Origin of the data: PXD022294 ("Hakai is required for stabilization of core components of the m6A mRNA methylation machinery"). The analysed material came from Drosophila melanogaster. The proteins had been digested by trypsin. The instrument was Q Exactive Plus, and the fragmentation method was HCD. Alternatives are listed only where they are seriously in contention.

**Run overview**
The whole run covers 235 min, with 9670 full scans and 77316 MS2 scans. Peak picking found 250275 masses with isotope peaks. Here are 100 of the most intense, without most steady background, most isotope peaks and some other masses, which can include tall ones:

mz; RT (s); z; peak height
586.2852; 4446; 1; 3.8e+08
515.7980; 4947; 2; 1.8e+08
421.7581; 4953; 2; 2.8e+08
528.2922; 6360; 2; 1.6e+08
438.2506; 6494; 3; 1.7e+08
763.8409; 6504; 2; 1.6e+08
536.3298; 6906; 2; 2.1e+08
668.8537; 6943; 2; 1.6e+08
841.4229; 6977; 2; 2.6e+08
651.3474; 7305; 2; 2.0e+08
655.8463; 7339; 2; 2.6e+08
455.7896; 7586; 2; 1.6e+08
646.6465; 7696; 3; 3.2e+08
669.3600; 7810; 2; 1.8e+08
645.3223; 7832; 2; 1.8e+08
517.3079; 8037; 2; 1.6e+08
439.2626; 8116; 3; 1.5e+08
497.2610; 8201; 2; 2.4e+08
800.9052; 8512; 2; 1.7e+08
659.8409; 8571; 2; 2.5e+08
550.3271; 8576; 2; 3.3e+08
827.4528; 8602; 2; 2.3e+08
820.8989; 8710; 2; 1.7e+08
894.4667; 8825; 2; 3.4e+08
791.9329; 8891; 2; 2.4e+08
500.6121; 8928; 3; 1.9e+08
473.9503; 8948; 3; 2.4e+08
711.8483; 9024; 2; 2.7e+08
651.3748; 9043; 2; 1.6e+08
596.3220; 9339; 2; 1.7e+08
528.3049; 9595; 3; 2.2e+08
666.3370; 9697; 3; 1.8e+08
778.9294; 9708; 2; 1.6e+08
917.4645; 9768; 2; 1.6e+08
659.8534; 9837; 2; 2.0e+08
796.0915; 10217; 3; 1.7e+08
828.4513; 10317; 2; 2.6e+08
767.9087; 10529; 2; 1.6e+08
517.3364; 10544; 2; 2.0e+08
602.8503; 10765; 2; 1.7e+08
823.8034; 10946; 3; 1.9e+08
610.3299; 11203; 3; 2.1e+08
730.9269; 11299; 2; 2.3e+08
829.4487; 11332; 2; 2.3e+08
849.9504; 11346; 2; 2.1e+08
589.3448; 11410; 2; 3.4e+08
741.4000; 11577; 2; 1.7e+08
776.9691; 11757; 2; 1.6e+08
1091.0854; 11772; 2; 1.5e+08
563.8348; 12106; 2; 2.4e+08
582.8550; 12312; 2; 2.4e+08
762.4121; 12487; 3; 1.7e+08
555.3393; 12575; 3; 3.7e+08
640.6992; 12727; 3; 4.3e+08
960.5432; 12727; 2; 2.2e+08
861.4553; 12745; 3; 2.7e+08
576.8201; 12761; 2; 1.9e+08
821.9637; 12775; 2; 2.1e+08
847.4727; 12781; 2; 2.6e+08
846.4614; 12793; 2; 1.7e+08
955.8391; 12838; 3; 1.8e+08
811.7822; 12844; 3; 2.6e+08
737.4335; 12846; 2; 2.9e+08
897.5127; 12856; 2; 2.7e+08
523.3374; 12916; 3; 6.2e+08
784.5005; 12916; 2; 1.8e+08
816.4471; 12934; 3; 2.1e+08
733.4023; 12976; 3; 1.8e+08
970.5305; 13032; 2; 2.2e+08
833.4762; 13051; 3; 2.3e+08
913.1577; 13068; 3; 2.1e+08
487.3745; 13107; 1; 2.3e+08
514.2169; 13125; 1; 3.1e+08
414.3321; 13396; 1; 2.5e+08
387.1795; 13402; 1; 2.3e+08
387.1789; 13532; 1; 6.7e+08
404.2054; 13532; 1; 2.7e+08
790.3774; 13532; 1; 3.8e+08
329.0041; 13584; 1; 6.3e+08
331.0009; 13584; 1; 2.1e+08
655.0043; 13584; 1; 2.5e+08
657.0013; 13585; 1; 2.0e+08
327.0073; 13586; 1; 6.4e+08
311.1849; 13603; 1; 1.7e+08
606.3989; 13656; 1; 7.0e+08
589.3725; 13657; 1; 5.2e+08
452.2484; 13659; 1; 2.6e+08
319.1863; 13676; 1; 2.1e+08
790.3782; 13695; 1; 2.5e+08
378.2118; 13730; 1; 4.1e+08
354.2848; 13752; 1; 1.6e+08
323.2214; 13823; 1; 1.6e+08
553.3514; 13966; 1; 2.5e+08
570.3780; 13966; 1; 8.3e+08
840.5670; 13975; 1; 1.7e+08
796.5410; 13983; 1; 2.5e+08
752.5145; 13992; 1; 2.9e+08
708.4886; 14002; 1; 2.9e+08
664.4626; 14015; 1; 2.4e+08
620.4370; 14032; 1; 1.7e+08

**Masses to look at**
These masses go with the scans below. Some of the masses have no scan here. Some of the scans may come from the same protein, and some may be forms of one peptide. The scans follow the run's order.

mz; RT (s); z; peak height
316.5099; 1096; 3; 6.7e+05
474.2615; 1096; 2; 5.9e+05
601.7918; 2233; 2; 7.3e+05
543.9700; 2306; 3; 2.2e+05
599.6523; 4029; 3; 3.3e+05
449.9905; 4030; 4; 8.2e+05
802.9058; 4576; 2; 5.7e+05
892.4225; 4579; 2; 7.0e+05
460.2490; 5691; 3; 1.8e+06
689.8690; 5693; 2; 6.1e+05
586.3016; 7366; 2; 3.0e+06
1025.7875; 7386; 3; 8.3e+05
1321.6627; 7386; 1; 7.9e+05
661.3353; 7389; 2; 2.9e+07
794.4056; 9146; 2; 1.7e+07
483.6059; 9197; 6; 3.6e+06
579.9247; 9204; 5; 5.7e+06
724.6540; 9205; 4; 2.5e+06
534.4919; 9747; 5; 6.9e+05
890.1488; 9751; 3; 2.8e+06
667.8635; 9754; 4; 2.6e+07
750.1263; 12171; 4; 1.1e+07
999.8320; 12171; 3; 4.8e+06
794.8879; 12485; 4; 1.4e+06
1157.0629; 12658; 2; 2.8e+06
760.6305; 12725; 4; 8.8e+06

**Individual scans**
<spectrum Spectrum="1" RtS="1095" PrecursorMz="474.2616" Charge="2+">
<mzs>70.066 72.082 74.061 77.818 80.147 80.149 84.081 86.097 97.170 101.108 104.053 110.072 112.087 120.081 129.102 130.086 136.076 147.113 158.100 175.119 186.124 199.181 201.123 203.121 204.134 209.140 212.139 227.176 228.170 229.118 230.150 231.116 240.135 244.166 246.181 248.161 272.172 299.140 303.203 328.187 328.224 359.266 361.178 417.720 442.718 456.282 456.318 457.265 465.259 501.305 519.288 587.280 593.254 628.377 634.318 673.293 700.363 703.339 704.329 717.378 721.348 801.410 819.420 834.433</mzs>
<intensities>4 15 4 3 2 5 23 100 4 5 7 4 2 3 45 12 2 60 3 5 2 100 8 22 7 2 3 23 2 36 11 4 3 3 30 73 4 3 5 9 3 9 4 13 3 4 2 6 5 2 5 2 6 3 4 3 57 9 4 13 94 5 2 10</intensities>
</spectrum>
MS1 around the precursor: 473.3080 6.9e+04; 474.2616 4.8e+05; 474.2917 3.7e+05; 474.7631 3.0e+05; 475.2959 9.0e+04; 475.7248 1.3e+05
Fragment annotation:
* 74.061 = immonium T
* 84.081 = immonium K-NH3
* 86.097 = immonium L/I
* 101.108 = immonium K
* 112.087 = immonium R-NH3
* 129.102 = y(1)-H2O
* 130.086 = y(1)-NH3
* 147.113 = y(1)
* 199.181 = a(2)
* 201.123 = internal-IS
* 227.176 = b(2)
* 230.150 = y(2)-H2O
* 248.161 = y(2)
* 361.178 = y(6)²⁺
* 417.720 = y(7)²⁺
* 465.259 = precursor-H2O²⁺
* 519.288 = y(4)
* 634.318 = y(5)
* 700.363 = b(6)
* 703.339 = y(6)-H2O
* 721.348 = y(6)
* 801.410 = b(7)
* 834.433 = y(7)
Candidate sequences:
1. LISDRDTK (confidence 99%)

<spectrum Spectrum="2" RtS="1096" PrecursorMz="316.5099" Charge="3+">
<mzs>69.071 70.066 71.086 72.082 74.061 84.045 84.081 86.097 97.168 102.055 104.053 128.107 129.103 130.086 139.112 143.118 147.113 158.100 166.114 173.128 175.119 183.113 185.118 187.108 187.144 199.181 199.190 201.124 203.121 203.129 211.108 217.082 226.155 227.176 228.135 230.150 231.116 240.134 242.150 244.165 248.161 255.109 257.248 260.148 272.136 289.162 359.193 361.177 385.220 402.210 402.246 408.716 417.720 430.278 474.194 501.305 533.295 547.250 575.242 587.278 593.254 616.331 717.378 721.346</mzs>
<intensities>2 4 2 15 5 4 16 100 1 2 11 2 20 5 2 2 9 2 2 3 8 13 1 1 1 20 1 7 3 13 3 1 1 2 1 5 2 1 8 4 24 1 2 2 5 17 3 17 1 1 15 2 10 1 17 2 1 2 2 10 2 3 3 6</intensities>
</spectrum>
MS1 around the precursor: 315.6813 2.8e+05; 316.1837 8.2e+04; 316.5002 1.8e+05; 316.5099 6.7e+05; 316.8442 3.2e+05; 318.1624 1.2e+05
Same neutral mass as scan 1, at another charge and at about the same time. The peaks in common include that scan's b(2), y(1), y(2), y(6), y(6)²⁺ and y(7)²⁺.
Fragment annotation:
* 74.061 = y(1)²⁺
* 84.081 = immonium K-NH3
* 86.097 = immonium L/I
* 129.103 = y(1)-H2O
* 130.086 = y(1)-NH3
* 147.113 = y(1)
* 173.128 = internal-IS-CO
* 183.113 = internal-IS-H2O
* 199.181 = a(2)
* 201.124 = internal-IS
* 217.082 = internal-DT
* 227.176 = b(2)
* 230.150 = y(2)-H2O
* 248.161 = y(2)
* 260.148 = y(4)²⁺
* 272.136 = internal-DR
* 361.177 = y(6)²⁺
* 408.716 = y(7)-H2O²⁺
* 417.720 = y(7)²⁺
* 474.194 = internal-SDRD
* 721.346 = y(6)
Candidate sequences:
1. LISDRDTK (confidence 95%)

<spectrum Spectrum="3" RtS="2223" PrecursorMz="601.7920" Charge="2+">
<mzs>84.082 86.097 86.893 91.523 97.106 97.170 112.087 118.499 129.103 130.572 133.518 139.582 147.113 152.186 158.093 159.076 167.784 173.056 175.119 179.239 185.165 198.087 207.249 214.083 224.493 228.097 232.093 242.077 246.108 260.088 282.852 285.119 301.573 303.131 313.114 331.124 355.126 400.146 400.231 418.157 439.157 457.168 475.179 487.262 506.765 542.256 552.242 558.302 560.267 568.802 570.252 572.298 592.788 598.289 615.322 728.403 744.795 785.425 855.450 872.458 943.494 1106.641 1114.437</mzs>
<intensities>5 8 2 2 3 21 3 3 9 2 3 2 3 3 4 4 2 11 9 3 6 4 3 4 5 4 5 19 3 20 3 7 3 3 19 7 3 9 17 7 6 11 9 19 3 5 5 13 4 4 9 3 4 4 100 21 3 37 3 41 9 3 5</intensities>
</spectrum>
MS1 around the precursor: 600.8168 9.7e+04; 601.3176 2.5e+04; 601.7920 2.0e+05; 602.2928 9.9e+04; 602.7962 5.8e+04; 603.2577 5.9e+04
Fragment annotation:
* 86.097 = immonium L/I
* 112.087 = immonium R-NH3
* 158.093 = y(1)-NH3
* 159.076 = internal-SA
* 173.056 = b(2)
* 175.119 = y(1)
* 228.097 = internal-SAS-H2O
* 232.093 = a(3)
* 242.077 = b(3)-H2O
* 246.108 = internal-SAS
* 260.088 = b(3)
* 303.131 = a(4)
* 313.114 = b(4)-H2O
* 331.124 = b(4)
* 400.146 = b(5)-H2O
* 400.231 = y(3)
* 418.157 = b(5)
* 457.168 = b(6)-H2O
* 475.179 = b(6)
* 487.262 = y(4)
* 506.765 = y(11)-H2O²⁺
* 558.302 = y(5)
* 570.252 = b(7)-H2O
* 592.788 = precursor-H2O²⁺
* 598.289 = y(6)-NH3
* 615.322 = y(6)
* 728.403 = y(7)
* 785.425 = y(8)
* 872.458 = y(9)
* 943.494 = y(10)
Candidate sequences:
1. DGSASGIGASPQR (confidence 99%)

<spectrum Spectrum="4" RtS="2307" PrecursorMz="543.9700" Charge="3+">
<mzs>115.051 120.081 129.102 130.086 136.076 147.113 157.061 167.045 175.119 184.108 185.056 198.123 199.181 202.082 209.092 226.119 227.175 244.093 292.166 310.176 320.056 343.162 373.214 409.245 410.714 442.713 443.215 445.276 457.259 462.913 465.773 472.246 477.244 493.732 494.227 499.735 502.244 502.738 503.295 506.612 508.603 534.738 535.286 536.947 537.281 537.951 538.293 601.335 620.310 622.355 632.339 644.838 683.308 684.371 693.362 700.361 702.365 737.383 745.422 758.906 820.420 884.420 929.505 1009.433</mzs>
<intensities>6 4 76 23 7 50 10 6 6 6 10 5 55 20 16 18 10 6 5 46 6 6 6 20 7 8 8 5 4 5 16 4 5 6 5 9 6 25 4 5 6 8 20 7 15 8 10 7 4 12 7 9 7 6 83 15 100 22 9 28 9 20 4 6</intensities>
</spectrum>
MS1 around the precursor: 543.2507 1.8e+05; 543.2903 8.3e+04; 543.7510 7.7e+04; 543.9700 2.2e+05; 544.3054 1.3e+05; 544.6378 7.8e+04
Against scan 1, this peptide measures about 682.38 Da heavier. Recurring here: that scan's b(2), b(6) and y(1). Moved by the same mass, divided by the ion's charge: that scan's y(6)²⁺ to 702.365 (y(12)²⁺ here), y(7)²⁺ to 758.906 (y(13)²⁺ here).
Fragment annotation:
* 129.102 = y(1)-H2O
* 130.086 = y(1)-NH3
* 147.113 = y(1)
* 199.181 = a(2)
* 227.175 = b(2)
* 445.276 = y(4)
* 457.259 = y(8)-NH3²⁺
* 465.773 = y(8)²⁺
* 538.293 = precursor-NH3³⁺
* 601.335 = y(10)²⁺
* 684.371 = y(6)-NH3
* 693.362 = y(12)-H2O²⁺
* 700.361 = b(6)
* 702.365 = y(12)²⁺
* 758.906 = y(13)²⁺
* 929.505 = b(8)
Candidate sequences:
1. LISDRDTKQQGLQK (confidence 99%)
Likely also present: SNM(ox)DNVVYK/2 at m/z 543.25, with b(2) 202.082, y(2) 310.176, y(3) 409.245, y(5) 622.355, y(6) 737.383, y(7) 884.420

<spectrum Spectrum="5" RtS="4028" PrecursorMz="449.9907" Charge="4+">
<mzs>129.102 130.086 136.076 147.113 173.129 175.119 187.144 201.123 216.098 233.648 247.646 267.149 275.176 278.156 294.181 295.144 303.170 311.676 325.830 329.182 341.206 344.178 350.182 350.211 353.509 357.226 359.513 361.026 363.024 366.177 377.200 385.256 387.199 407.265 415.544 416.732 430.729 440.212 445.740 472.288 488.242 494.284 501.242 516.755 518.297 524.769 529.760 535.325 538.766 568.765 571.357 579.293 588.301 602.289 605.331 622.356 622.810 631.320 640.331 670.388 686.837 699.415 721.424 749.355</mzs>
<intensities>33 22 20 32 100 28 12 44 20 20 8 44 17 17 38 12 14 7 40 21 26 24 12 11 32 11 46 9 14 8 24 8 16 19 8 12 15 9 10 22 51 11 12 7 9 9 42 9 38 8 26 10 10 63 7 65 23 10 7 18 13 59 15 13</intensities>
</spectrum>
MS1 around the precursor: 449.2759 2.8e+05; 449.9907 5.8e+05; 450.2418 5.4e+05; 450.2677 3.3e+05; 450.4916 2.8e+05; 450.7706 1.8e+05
Fragment annotation:
* 129.102 = y(1)-H2O
* 130.086 = y(1)-NH3
* 147.113 = y(1)
* 247.646 = b(4)²⁺
* 294.181 = y(2)
* 303.170 = y(5)-NH3²⁺
* 311.676 = b(5)²⁺
* 325.830 = b(8)³⁺
* 357.226 = b(3)
* 359.513 = b(9)³⁺
* 407.265 = y(3)
* 430.729 = b(7)²⁺
* 488.242 = b(8)²⁺
* 494.284 = b(4)
* 518.297 = y(4)-NH3
* 529.760 = b(9)-H2O²⁺
* 535.325 = y(4)
* 538.766 = b(9)²⁺
* 579.293 = b(10)-H2O²⁺
* 588.301 = b(10)²⁺
* 605.331 = y(5)-NH3
* 622.356 = y(5)
* 622.810 = b(11)-H2O²⁺
* 686.837 = b(12)-H2O²⁺
* 721.424 = y(6)
Candidate sequences:
1. RISHQTHDTVSQIFK (confidence 99%)
Likely also present: TVQVSPIR/2 at m/z 450.27, with y(1) 175.119, b(2) 201.123, b(3) 329.182, y(3) 385.256, y(4) 472.288, y(5) 571.357, y(6) 699.415

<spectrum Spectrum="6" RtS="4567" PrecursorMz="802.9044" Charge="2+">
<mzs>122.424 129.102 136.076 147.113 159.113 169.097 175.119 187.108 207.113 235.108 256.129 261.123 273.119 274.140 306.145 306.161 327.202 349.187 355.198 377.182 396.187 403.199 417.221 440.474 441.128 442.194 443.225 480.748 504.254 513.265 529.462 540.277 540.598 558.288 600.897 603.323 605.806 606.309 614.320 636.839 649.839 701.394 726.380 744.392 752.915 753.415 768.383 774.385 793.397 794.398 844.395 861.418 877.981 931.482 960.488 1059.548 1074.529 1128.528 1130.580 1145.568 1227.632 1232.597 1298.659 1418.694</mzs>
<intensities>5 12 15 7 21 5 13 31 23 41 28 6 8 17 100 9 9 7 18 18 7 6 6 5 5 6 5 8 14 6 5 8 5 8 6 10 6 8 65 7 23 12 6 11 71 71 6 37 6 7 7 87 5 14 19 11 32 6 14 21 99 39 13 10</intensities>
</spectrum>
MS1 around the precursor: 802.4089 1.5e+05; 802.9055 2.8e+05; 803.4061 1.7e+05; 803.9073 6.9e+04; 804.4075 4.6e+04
Fragment annotation:
* 159.113 = a(2)
* 169.097 = b(2)-H2O
* 175.119 = y(1)
* 187.108 = b(2)
* 256.129 = b(3)-H2O
* 273.119 = internal-SAN
* 274.140 = b(3)
* 355.198 = b(4)-H2O
* 417.221 = y(4)
* 480.748 = y(10)²⁺
* 504.254 = y(5)
* 513.265 = b(6)-H2O
* 603.323 = y(6)
* 726.380 = b(8)-H2O
* 744.392 = b(8)
* 774.385 = y(8)
* 794.398 = precursor-NH3²⁺
* 844.395 = y(9)-NH3
* 861.418 = y(9)
* 960.488 = y(10)
* 1074.529 = y(11)
* 1145.568 = y(12)
* 1232.597 = y(13)
* 1418.694 = y(15)
Candidate sequences:
1. SVSVSANVSGNVSGNAR (confidence 99%)

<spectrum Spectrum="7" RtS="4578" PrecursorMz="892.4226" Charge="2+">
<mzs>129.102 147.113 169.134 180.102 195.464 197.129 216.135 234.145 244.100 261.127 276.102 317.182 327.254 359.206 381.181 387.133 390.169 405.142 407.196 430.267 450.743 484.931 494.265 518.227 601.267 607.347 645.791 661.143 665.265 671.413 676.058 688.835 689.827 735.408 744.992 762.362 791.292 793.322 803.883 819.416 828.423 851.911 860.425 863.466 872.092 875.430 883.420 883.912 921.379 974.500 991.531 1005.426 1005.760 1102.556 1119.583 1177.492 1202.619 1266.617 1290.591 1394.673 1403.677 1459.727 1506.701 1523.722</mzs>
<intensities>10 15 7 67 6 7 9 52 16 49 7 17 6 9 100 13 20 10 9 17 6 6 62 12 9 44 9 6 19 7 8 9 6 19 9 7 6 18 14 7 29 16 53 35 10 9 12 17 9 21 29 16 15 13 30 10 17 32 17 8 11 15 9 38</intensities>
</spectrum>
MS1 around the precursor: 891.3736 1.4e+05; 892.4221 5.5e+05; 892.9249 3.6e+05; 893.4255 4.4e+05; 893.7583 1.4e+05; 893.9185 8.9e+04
Fragment annotation:
* 129.102 = y(1)-H2O
* 147.113 = y(1)
* 197.129 = b(2)-CH4SO
* 216.135 = y(2)-H2O
* 234.145 = y(2)
* 261.127 = b(2)
* 762.362 = y(16)²⁺
* 793.322 = b(7)
* 860.425 = precursor-CH4SO²⁺
* 883.420 = precursor-H2O²⁺
* 883.912 = precursor-NH3²⁺
* 974.500 = y(11)-NH3
* 991.531 = y(11)
* 1506.701 = y(16)-NH3
* 1523.722 = y(16)
Candidate sequences:
1. M(ox)LNMESAGVSAAMAGLSK (confidence 25%)
2. another sequence or form (confidence 75%)

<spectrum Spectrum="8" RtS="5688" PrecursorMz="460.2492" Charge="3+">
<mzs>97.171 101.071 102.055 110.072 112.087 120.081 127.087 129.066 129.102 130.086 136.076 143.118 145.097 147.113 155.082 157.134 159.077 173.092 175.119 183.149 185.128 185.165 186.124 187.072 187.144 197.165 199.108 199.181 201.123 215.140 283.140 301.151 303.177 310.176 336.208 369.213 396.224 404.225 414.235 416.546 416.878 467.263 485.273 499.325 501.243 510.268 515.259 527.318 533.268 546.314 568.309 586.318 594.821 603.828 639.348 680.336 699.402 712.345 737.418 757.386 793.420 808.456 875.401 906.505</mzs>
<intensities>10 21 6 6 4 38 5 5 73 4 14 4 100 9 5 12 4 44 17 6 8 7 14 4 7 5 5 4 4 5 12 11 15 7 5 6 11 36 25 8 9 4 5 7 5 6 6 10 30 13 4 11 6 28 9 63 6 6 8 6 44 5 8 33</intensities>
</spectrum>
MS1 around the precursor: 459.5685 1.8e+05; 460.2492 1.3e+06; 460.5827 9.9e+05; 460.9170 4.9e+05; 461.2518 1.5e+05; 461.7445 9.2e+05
Fragment annotation:
* 101.071 = internal-GA-CO
* 102.055 = immonium E
* 112.087 = immonium R-NH3
* 120.081 = immonium F
* 129.066 = internal-GA
* 145.097 = a(2)
* 155.082 = b(2)-H2O
* 159.077 = internal-TG
* 173.092 = b(2)
* 175.119 = y(1)
* 186.124 = internal-GK
* 187.072 = internal-AD
* 301.151 = internal-DGK
* 303.177 = y(3)
* 404.225 = y(4)
* 414.235 = internal-DGKL
* 515.259 = y(5)-H2O
* 533.268 = y(5)
* 546.314 = y(10)²⁺
* 568.309 = b(6)-H2O
* 586.318 = b(6)
* 594.821 = y(11)-H2O²⁺
* 603.828 = y(11)²⁺
* 639.348 = y(12)²⁺
* 680.336 = y(6)
* 699.402 = b(7)
* 793.420 = y(7)
* 906.505 = y(8)
Candidate sequences:
1. TADGKLIFETGAR (confidence 99%)

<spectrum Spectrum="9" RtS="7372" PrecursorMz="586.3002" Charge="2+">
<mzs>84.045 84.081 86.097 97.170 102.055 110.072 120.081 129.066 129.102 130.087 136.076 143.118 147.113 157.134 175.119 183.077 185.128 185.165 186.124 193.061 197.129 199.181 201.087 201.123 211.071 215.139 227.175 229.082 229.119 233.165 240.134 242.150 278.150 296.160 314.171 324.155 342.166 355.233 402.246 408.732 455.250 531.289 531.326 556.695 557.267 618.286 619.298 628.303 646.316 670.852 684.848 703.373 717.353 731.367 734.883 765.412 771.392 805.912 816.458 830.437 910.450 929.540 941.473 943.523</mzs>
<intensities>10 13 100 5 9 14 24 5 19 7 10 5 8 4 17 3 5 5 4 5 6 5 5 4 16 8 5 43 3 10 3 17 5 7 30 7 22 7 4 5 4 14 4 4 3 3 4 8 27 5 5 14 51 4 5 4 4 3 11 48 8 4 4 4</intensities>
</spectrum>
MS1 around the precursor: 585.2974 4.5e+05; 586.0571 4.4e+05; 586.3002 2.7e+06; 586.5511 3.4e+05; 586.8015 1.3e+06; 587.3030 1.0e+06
Fragment annotation: no assignments
Candidate sequences: unassigned

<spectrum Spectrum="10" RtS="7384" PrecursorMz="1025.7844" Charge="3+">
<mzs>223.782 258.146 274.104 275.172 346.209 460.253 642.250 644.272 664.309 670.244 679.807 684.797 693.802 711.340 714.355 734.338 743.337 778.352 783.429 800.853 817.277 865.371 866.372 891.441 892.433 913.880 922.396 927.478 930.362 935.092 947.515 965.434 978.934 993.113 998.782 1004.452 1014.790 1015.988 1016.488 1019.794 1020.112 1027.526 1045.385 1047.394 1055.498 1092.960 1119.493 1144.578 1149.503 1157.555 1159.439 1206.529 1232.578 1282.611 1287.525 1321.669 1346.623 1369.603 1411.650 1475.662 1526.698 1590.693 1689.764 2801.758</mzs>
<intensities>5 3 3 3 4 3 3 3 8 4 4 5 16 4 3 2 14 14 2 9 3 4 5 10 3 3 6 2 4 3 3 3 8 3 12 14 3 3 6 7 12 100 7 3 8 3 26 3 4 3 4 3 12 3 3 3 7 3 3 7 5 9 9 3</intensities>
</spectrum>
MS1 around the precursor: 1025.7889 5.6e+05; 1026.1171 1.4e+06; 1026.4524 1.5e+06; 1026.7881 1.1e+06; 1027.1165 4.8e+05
Fragment annotation:
* 258.146 = y(2)-NH3
* 274.104 = b(3)
* 275.172 = y(2)
* 346.209 = y(3)
* 460.253 = y(4)
* 642.250 = a(7)
* 644.272 = b(12)²⁺
* 664.309 = y(6)
* 670.244 = b(7)
* 684.797 = b(13)-H2O²⁺
* 693.802 = b(13)²⁺
* 714.355 = y(7)-CH4SO
* 734.338 = b(14)-H2O²⁺
* 743.337 = b(14)²⁺
* 778.352 = y(7)
* 800.853 = b(15)²⁺
* 817.277 = b(8)
* 865.371 = b(16)²⁺
* 891.441 = y(8)
* 913.880 = b(17)-NH3²⁺
* 922.396 = b(17)²⁺
* 930.362 = b(9)
* 978.934 = b(18)²⁺
* 1004.452 = precursor-CH4SO³⁺
* 1015.988 = y(17)²⁺
* 1016.488 = y(17)²⁺ isotope
* 1019.794 = precursor-H2O³⁺
* 1020.112 = precursor-NH3³⁺
* 1045.385 = b(10)
* 1055.498 = y(9)-CH4SO
* 1092.960 = b(19)²⁺
* 1119.493 = y(9)
* 1149.503 = b(20)²⁺
* 1159.439 = b(11)
* 1206.529 = b(21)²⁺
* 1232.578 = y(10)
* 1287.525 = b(12)
* 1346.623 = y(11)
* 1475.662 = y(12)
* 1526.698 = y(13)-CH4SO
* 1590.693 = y(13)
* 1689.764 = y(14)
Candidate sequences:
1. SADDGSHM(ox)LDNKVVDENLC(nem)LNGM(ox)NAQK (confidence 99%)

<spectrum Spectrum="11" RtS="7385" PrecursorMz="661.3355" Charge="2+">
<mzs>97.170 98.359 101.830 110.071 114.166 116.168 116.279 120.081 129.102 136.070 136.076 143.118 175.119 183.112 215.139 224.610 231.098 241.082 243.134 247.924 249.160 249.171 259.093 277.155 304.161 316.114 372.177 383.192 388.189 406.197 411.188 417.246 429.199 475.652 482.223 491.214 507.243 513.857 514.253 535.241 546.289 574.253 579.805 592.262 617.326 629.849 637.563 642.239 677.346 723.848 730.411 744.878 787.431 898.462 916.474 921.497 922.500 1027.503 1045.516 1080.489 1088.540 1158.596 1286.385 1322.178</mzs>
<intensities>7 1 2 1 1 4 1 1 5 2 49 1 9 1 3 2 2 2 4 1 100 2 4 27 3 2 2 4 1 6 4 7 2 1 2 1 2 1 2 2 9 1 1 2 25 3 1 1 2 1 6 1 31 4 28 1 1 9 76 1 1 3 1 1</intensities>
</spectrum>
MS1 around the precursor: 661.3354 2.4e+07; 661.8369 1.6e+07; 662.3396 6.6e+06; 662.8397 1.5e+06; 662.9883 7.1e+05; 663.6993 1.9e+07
Fragment annotation:
* 136.076 = immonium Y
* 175.119 = y(1)
* 215.139 = internal-IE-CO
* 231.098 = internal-EE-CO
* 241.082 = internal-EE-H2O
* 243.134 = internal-IE
* 249.160 = a(2)
* 259.093 = internal-EE
* 277.155 = b(2)
* 304.161 = y(2)
* 316.114 = internal-EEG
* 372.177 = internal-IEE
* 388.189 = b(3)-H2O
* 406.197 = b(3)
* 417.246 = y(3)
* 429.199 = internal-IEEG
* 507.243 = a(4)
* 514.253 = y(9)-H2O²⁺
* 535.241 = b(4)
* 546.289 = y(4)
* 574.253 = b(5)-H2O
* 579.805 = y(10)²⁺
* 592.262 = b(5)
* 617.326 = y(5)
* 730.411 = y(6)
* 787.431 = y(7)
* 898.462 = y(8)-H2O
* 916.474 = y(8)
* 1027.503 = y(9)-H2O
* 1045.516 = y(9)
* 1158.596 = y(10)
Candidate sequences:
1. YIEEGLAEIER (confidence 99%)

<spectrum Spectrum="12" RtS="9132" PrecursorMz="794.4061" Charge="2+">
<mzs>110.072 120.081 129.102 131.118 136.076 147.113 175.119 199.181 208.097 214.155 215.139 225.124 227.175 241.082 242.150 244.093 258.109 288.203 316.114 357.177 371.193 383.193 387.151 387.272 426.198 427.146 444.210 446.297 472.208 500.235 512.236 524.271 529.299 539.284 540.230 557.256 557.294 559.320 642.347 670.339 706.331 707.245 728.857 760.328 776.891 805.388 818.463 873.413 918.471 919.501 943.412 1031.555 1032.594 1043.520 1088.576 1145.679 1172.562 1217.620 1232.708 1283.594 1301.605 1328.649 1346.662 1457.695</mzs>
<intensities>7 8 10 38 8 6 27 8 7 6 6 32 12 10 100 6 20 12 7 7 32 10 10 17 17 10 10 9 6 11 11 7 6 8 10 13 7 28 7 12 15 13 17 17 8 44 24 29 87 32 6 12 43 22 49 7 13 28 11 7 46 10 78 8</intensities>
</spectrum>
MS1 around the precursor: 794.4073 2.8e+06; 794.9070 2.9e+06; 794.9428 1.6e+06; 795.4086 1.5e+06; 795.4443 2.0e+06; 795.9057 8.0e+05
Fragment annotation: no assignments
Candidate sequences: not identified
Some peaks fit a peptide that may have been co-isolated: IDQSILTGESVSVIK/2 at m/z 794.94, with y(1) 147.113, b(3) 357.177, b(4) 444.210, y(4) 446.297, b(5) 557.294, y(8) 818.463, y(10) 1032.594, y(11) 1145.679, y(12) 1232.708

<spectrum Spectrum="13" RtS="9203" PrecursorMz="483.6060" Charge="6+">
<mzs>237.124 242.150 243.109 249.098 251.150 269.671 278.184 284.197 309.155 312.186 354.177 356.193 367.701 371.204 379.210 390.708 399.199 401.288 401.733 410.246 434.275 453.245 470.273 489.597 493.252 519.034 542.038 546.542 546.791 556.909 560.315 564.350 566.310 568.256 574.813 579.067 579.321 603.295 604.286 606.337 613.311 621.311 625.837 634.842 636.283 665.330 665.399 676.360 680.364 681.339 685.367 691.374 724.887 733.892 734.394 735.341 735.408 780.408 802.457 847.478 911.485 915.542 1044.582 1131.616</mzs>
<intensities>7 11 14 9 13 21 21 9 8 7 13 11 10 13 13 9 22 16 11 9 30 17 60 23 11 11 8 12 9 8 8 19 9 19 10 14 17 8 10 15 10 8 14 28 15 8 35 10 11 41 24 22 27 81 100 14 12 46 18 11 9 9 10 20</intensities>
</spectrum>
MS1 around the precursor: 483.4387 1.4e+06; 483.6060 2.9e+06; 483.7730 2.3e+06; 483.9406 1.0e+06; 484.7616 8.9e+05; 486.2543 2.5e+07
Fragment annotation:
* 242.150 = internal-LQ
* 243.109 = internal-NQ
* 251.150 = internal-HL
* 356.193 = internal-LNQ
* 371.204 = internal-KGNA
* 379.210 = internal-LQH
* 401.288 = y(3)
* 401.733 = y(6)²⁺
* 453.245 = b(5)-NH3
* 470.273 = b(5)
* 489.597 = y(12)³⁺
* 493.252 = internal-QHLN
* 564.350 = y(4)
* 566.310 = y(9)²⁺
* 625.837 = y(10)-H2O²⁺
* 634.842 = y(10)²⁺
* 665.330 = internal-PTHSEL
* 665.399 = y(5)
* 676.360 = y(11)-H2O²⁺
* 685.367 = y(11)²⁺
* 691.374 = y(17)³⁺
* 724.887 = y(12)-H2O²⁺
* 733.892 = y(12)²⁺
* 734.394 = y(12)²⁺ isotope
* 802.457 = y(6)
* 911.485 = y(15)²⁺
* 915.542 = y(7)
* 1044.582 = y(8)
* 1131.616 = y(9)
Candidate sequences:
1. VKGNAILQHLNQIPTHSELHTYLIR at M+1 (confidence 99%)

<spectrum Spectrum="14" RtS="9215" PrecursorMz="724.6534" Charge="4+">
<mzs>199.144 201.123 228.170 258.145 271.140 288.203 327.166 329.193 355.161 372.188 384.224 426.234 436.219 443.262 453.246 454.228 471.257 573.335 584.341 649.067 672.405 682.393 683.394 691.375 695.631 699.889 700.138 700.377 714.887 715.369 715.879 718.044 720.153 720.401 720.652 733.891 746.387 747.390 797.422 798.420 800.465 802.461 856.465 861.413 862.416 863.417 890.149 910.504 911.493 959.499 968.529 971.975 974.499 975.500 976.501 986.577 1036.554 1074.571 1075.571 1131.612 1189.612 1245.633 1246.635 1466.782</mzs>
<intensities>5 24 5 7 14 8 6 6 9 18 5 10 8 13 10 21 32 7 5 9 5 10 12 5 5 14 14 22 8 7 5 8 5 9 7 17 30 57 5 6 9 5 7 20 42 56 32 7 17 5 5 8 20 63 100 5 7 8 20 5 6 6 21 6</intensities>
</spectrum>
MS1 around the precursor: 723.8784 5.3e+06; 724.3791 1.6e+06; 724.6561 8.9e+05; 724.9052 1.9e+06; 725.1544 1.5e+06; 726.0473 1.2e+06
Fragment annotation:
* 228.170 = b(2)
* 288.203 = y(2)
* 453.246 = b(5)-NH3
* 691.375 = y(17)³⁺
* 699.889 = y(24)⁴⁺
* 700.138 = y(24)⁴⁺ isotope
* 720.153 = precursor-H2O⁴⁺
* 720.401 = precursor-NH3⁴⁺
* 720.652 = precursor-NH3⁴⁺ isotope
* 733.891 = y(12)²⁺
* 802.461 = y(6)
* 890.149 = y(23)³⁺
* 911.493 = y(15)²⁺
* 959.499 = y(16)-NH3²⁺
* 1036.554 = y(17)²⁺
* 1131.612 = y(9)
* 1466.782 = y(12)
Candidate sequences:
1. VKGNAILQHLNQIPTHSELHTYLIR (confidence 90%)

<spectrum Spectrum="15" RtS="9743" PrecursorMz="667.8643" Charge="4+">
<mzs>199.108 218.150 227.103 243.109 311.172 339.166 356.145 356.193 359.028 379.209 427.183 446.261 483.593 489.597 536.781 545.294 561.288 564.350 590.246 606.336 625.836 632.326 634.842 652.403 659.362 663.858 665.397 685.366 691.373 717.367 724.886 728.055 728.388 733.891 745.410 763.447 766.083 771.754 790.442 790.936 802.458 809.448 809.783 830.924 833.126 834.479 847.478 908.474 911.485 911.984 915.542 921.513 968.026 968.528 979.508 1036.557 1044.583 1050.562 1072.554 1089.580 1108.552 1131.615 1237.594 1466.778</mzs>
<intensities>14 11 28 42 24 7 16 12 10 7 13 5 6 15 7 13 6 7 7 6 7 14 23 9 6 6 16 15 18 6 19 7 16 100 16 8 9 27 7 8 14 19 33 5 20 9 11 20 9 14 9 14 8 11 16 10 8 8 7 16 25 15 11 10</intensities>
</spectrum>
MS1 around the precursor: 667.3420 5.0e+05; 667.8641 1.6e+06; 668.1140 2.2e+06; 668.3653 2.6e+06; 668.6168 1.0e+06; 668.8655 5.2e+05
Relative to scan 14, the neutral mass is about 227.16 Da lighter. The peaks in common include scan 14's y(6), y(9), y(12), y(12)²⁺, y(15)²⁺, y(17)²⁺ and y(17)³⁺.
Fragment annotation:
* 199.108 = internal-PT
* 243.109 = b(3)
* 339.166 = b(4)-NH3
* 356.193 = b(4)
* 379.209 = internal-LQH
* 489.597 = y(12)³⁺
* 536.781 = b(10)-NH3²⁺
* 545.294 = b(10)²⁺
* 564.350 = y(4)
* 625.836 = y(10)-H2O²⁺
* 634.842 = y(10)²⁺
* 665.397 = y(5)
* 685.366 = y(11)²⁺
* 691.373 = y(17)³⁺
* 717.367 = b(7)-NH3
* 724.886 = y(12)-H2O²⁺
* 733.891 = y(12)²⁺
* 771.754 = y(19)³⁺
* 802.458 = y(6)
* 809.448 = y(20)³⁺
* 809.783 = y(20)³⁺ isotope
* 833.126 = y(21)³⁺
* 847.478 = b(8)
* 911.485 = y(15)²⁺
* 911.984 = y(15)²⁺ isotope
* 915.542 = y(7)
* 968.026 = y(16)²⁺
* 968.528 = y(16)²⁺ isotope
* 1036.557 = y(17)²⁺
* 1044.583 = y(8)
* 1072.554 = b(10)-NH3
* 1089.580 = b(10)
* 1131.615 = y(9)
* 1466.778 = y(12)
Candidate sequences:
1. GNAILQHLNQIPTHSELHTYLIR (confidence 99%)

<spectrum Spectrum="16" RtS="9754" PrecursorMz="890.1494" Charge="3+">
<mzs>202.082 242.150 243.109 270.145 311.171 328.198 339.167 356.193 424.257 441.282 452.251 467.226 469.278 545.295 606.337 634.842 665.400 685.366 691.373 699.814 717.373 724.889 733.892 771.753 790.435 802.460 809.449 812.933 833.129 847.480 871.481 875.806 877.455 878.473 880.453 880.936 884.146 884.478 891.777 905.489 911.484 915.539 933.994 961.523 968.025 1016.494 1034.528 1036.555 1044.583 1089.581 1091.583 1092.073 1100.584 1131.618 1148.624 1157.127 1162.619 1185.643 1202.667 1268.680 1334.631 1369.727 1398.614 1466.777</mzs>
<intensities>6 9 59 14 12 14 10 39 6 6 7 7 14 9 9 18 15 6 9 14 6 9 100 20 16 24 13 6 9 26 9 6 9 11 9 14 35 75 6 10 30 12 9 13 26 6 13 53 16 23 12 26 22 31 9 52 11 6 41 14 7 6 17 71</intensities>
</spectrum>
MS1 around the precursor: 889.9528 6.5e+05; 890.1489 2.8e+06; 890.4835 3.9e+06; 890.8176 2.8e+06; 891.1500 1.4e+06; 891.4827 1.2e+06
The same neutral mass as scan 15, in a different charge state and at about the same time. The peaks in common include that scan's y(11)²⁺, y(12), y(12)²⁺, y(15)²⁺, y(16)²⁺, y(17)²⁺, y(20)³⁺ and y(21)³⁺.
Fragment annotation:
* 242.150 = internal-LQ
* 243.109 = b(3)
* 328.198 = a(4)
* 339.167 = b(4)-NH3
* 356.193 = b(4)
* 441.282 = a(5)
* 452.251 = b(5)-NH3
* 467.226 = internal-HSEL
* 469.278 = b(5)
* 545.295 = b(10)²⁺
* 634.842 = y(10)²⁺
* 665.400 = y(5)
* 685.366 = y(11)²⁺
* 717.373 = b(7)-NH3
* 724.889 = y(12)-H2O²⁺
* 733.892 = y(12)²⁺
* 790.435 = y(13)²⁺
* 802.460 = y(6)
* 809.449 = y(20)³⁺
* 812.933 = b(15)²⁺
* 833.129 = y(21)³⁺
* 847.480 = b(8)
* 877.455 = b(16)²⁺
* 884.146 = precursor-H2O³⁺
* 884.478 = precursor-NH3³⁺
* 911.484 = y(15)²⁺
* 915.539 = y(7)
* 933.994 = b(17)²⁺
* 961.523 = b(9)
* 968.025 = y(16)²⁺
* 1036.555 = y(17)²⁺
* 1044.583 = y(8)
* 1089.581 = b(10)
* 1091.583 = y(18)-H2O²⁺
* 1092.073 = y(18)-NH3²⁺
* 1100.584 = y(18)²⁺
* 1131.618 = y(9)
* 1148.624 = y(19)-NH3²⁺
* 1157.127 = y(19)²⁺
* 1185.643 = b(11)-NH3
* 1202.667 = b(11)
* 1268.680 = y(10)
* 1369.727 = y(11)
* 1466.777 = y(12)
Candidate sequences:
1. GNAILQHLNQIPTHSELHTYLIR (confidence 99%)

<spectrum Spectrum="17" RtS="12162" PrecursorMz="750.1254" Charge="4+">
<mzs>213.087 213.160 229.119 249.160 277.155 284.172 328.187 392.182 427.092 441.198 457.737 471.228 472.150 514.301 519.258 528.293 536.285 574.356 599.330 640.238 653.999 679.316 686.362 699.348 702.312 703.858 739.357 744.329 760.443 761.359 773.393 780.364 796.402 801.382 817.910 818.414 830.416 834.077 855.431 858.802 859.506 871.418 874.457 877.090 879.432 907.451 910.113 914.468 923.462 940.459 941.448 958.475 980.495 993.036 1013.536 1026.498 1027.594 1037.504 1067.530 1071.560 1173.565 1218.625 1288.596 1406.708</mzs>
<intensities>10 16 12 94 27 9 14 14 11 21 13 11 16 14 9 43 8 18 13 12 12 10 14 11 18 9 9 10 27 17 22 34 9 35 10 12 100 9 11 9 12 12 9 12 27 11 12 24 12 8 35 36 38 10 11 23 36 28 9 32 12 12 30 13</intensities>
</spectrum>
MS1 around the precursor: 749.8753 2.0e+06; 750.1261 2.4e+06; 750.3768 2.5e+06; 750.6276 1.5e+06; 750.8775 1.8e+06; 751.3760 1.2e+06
Fragment annotation:
* 213.087 = internal-PD
* 229.119 = internal-DI
* 249.160 = a(2)
* 277.155 = b(2)
* 284.172 = y(2)
* 392.182 = b(3)
* 441.198 = internal-PDID
* 471.228 = y(9)-NH3²⁺
* 519.258 = b(8)²⁺
* 528.293 = y(4)
* 536.285 = y(10)²⁺
* 599.330 = y(5)
* 653.999 = y(18)³⁺
* 686.362 = y(6)
* 703.858 = y(13)²⁺
* 739.357 = b(12)²⁺
* 773.393 = y(7)
* 817.910 = y(15)²⁺
* 818.414 = y(15)²⁺ isotope
* 830.416 = y(8)
* 874.457 = y(16)²⁺
* 907.451 = y(24)³⁺
* 923.462 = b(7)
* 940.459 = y(9)-H2O
* 941.448 = y(9)-NH3
* 958.475 = y(9)
* 980.495 = y(18)²⁺
* 1037.504 = b(8)
* 1071.560 = y(10)
* 1218.625 = y(11)
* 1406.708 = y(13)
Candidate sequences:
1. LYDFKQQNPDIDLSTFLQGSSAPFHK at M+1 (confidence 99%)

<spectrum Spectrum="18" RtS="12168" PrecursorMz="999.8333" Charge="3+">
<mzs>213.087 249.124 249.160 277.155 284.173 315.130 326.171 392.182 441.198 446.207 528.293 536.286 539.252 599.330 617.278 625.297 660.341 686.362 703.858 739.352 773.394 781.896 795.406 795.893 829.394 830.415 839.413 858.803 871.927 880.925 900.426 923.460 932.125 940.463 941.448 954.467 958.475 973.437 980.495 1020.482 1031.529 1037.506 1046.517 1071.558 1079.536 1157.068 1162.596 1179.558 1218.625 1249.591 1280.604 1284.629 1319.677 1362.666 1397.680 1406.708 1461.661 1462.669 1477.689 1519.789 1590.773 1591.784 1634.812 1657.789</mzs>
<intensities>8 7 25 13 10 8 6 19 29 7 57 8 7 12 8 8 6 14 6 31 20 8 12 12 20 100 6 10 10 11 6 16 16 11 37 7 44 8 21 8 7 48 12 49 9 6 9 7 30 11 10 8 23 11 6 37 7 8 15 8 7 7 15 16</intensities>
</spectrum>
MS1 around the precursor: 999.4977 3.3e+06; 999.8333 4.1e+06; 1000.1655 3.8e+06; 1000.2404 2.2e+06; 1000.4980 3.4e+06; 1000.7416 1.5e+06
Fragment annotation:
* 213.087 = internal-PD
* 249.124 = internal-TF
* 249.160 = a(2)
* 277.155 = b(2)
* 284.173 = y(2)
* 326.171 = internal-PDI
* 392.182 = b(3)
* 441.198 = internal-PDID
* 528.293 = y(4)
* 536.286 = y(10)²⁺
* 539.252 = b(4)
* 599.330 = y(5)
* 625.297 = b(10)²⁺
* 660.341 = y(12)²⁺
* 686.362 = y(6)
* 703.858 = y(13)²⁺
* 739.352 = b(12)²⁺
* 773.394 = y(7)
* 795.406 = b(6)
* 795.893 = b(13)²⁺
* 830.415 = y(8)
* 839.413 = b(14)²⁺
* 880.925 = b(15)-H2O²⁺
* 923.460 = b(7)
* 940.463 = y(9)-H2O
* 941.448 = y(9)-NH3
* 954.467 = b(16)-H2O²⁺
* 958.475 = y(9)
* 980.495 = y(18)²⁺
* 1020.482 = b(8)-NH3
* 1037.506 = b(8)
* 1071.558 = y(10)
* 1157.068 = y(21)-NH3²⁺
* 1218.625 = y(11)
* 1249.591 = b(10)
* 1319.677 = y(12)
* 1362.666 = b(11)
* 1406.708 = y(13)
* 1477.689 = b(12)
* 1519.789 = y(14)
* 1590.773 = b(13)
* 1591.784 = b(13) isotope
* 1634.812 = y(15)
Candidate sequences:
1. LYDFKQQNPDIDLSTFLQGSSAPFHK at M+1 (confidence 99%)

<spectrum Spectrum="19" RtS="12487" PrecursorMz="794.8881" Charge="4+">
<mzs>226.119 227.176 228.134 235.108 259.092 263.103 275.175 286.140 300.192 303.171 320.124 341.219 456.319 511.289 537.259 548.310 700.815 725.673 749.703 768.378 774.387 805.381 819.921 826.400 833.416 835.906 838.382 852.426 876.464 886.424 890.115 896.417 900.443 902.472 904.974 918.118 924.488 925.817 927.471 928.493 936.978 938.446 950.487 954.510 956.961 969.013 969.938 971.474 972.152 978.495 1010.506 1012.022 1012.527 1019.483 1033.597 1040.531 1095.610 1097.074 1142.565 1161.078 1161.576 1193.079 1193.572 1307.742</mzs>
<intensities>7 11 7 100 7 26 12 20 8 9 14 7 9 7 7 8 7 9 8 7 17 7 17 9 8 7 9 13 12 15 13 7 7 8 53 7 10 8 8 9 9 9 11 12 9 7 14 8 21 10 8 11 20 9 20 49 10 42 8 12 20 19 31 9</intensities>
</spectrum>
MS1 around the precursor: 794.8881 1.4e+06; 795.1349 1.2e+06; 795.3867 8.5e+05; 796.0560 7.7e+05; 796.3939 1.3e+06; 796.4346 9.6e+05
Fragment annotation: no assignments
Candidate sequences: no confident match

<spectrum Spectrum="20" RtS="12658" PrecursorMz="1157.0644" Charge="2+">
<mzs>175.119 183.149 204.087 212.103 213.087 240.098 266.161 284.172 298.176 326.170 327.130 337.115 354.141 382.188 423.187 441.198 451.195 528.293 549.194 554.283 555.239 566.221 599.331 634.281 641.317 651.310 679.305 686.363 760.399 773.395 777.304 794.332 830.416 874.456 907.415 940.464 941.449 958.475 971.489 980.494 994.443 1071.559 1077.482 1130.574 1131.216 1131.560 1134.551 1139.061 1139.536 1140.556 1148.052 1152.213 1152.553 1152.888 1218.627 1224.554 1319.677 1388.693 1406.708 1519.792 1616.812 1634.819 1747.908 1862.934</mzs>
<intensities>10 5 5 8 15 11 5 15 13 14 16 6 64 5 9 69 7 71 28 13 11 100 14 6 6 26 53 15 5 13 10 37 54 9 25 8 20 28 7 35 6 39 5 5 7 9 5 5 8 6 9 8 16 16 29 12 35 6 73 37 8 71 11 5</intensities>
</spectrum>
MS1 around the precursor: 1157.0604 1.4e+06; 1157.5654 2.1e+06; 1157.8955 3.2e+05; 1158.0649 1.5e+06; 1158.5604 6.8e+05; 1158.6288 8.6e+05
Fragment annotation:
* 212.103 = a(2)
* 213.087 = internal-PD
* 240.098 = b(2)
* 266.161 = y(2)-H2O
* 284.172 = y(2)
* 326.170 = internal-PDI
* 327.130 = internal-NPD
* 337.115 = b(3)-NH3
* 354.141 = b(3)
* 382.188 = internal-PFH
* 441.198 = internal-PDID
* 451.195 = b(4)
* 528.293 = y(4)
* 549.194 = b(5)-NH3
* 554.283 = internal-PDIDL
* 566.221 = b(5)
* 599.331 = y(5)
* 641.317 = internal-PDIDLS
* 651.310 = a(6)
* 679.305 = b(6)
* 686.363 = y(6)
* 760.399 = y(14)²⁺
* 773.395 = y(7)
* 777.304 = b(7)-NH3
* 794.332 = b(7)
* 830.416 = y(8)
* 874.456 = y(16)²⁺
* 907.415 = b(8)
* 940.464 = y(9)-H2O
* 941.449 = y(9)-NH3
* 958.475 = y(9)
* 971.489 = y(18)-H2O²⁺
* 980.494 = y(18)²⁺
* 994.443 = b(9)
* 1071.559 = y(10)
* 1077.482 = b(10)-H2O
* 1148.052 = precursor-H2O²⁺
* 1218.627 = y(11)
* 1224.554 = b(11)-H2O
* 1319.677 = y(12)
* 1388.693 = y(13)-H2O
* 1406.708 = y(13)
* 1519.792 = y(14)
* 1616.812 = y(15)-H2O
* 1634.819 = y(15)
* 1747.908 = y(16)
* 1862.934 = y(17)
Candidate sequences:
1. (pyro)-QQNPDIDLSTFLQGSSAPFHK (confidence 99%)

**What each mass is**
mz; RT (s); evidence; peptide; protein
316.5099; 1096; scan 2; LISDRDTK; msps
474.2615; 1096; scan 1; LISDRDTK; msps
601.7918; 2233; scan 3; DGSASGIGASPQR; msps
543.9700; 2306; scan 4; LISDRDTKQQGLQK; msps
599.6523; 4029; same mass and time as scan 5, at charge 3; RISHQTHDTVSQIFK; msps
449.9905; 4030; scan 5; RISHQTHDTVSQIFK; msps
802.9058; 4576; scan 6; SVSVSANVSGNVSGNAR; IP06776p (Q4V5R6)
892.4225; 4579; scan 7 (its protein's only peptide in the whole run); M(ox)LNMESAGVSAAMAGLSK (only a guess); bap, if the peptide is right (rests on one peptide)
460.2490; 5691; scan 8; TADGKLIFETGAR; IP06776p (Q4V5R6)
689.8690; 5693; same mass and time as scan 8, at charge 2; TADGKLIFETGAR; IP06776p (Q4V5R6)
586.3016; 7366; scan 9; unassigned; -
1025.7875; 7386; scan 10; SADDGSHM(ox)LDNKVVDENLC(nem)LNGM(ox)NAQK; msps
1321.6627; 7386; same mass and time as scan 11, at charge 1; YIEEGLAEIER; msps
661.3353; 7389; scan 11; YIEEGLAEIER; msps
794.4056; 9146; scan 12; unassigned; -
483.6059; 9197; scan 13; VKGNAILQHLNQIPTHSELHTYLIR at M+1; msps
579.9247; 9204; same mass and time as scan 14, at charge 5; VKGNAILQHLNQIPTHSELHTYLIR; msps
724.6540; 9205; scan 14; VKGNAILQHLNQIPTHSELHTYLIR; msps
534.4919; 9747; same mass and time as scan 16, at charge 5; GNAILQHLNQIPTHSELHTYLIR; msps
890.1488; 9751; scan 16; GNAILQHLNQIPTHSELHTYLIR; msps
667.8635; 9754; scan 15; GNAILQHLNQIPTHSELHTYLIR; msps
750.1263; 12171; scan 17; LYDFKQQNPDIDLSTFLQGSSAPFHK at M+1; msps
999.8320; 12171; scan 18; LYDFKQQNPDIDLSTFLQGSSAPFHK at M+1; msps
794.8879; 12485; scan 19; unassigned; -
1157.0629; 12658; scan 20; (pyro)-QQNPDIDLSTFLQGSSAPFHK; msps
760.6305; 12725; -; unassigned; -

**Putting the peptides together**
- Scans 1, 2, 3, 4, 5, 10, 11, 13, 14, 15, 16, 17, 18 and 20: 10 peptides of Protein mini spindles (msps, Q9VEZ3). These scans cover residues 1820-1844, 1852-1864, 1872-1937 and 1983-2009 of its 2042 residues.
- Scans 6 and 8: 2 peptides of IP06776p (Q4V5R6). These scans cover residues 42-58 and 165-177 of its 197 residues.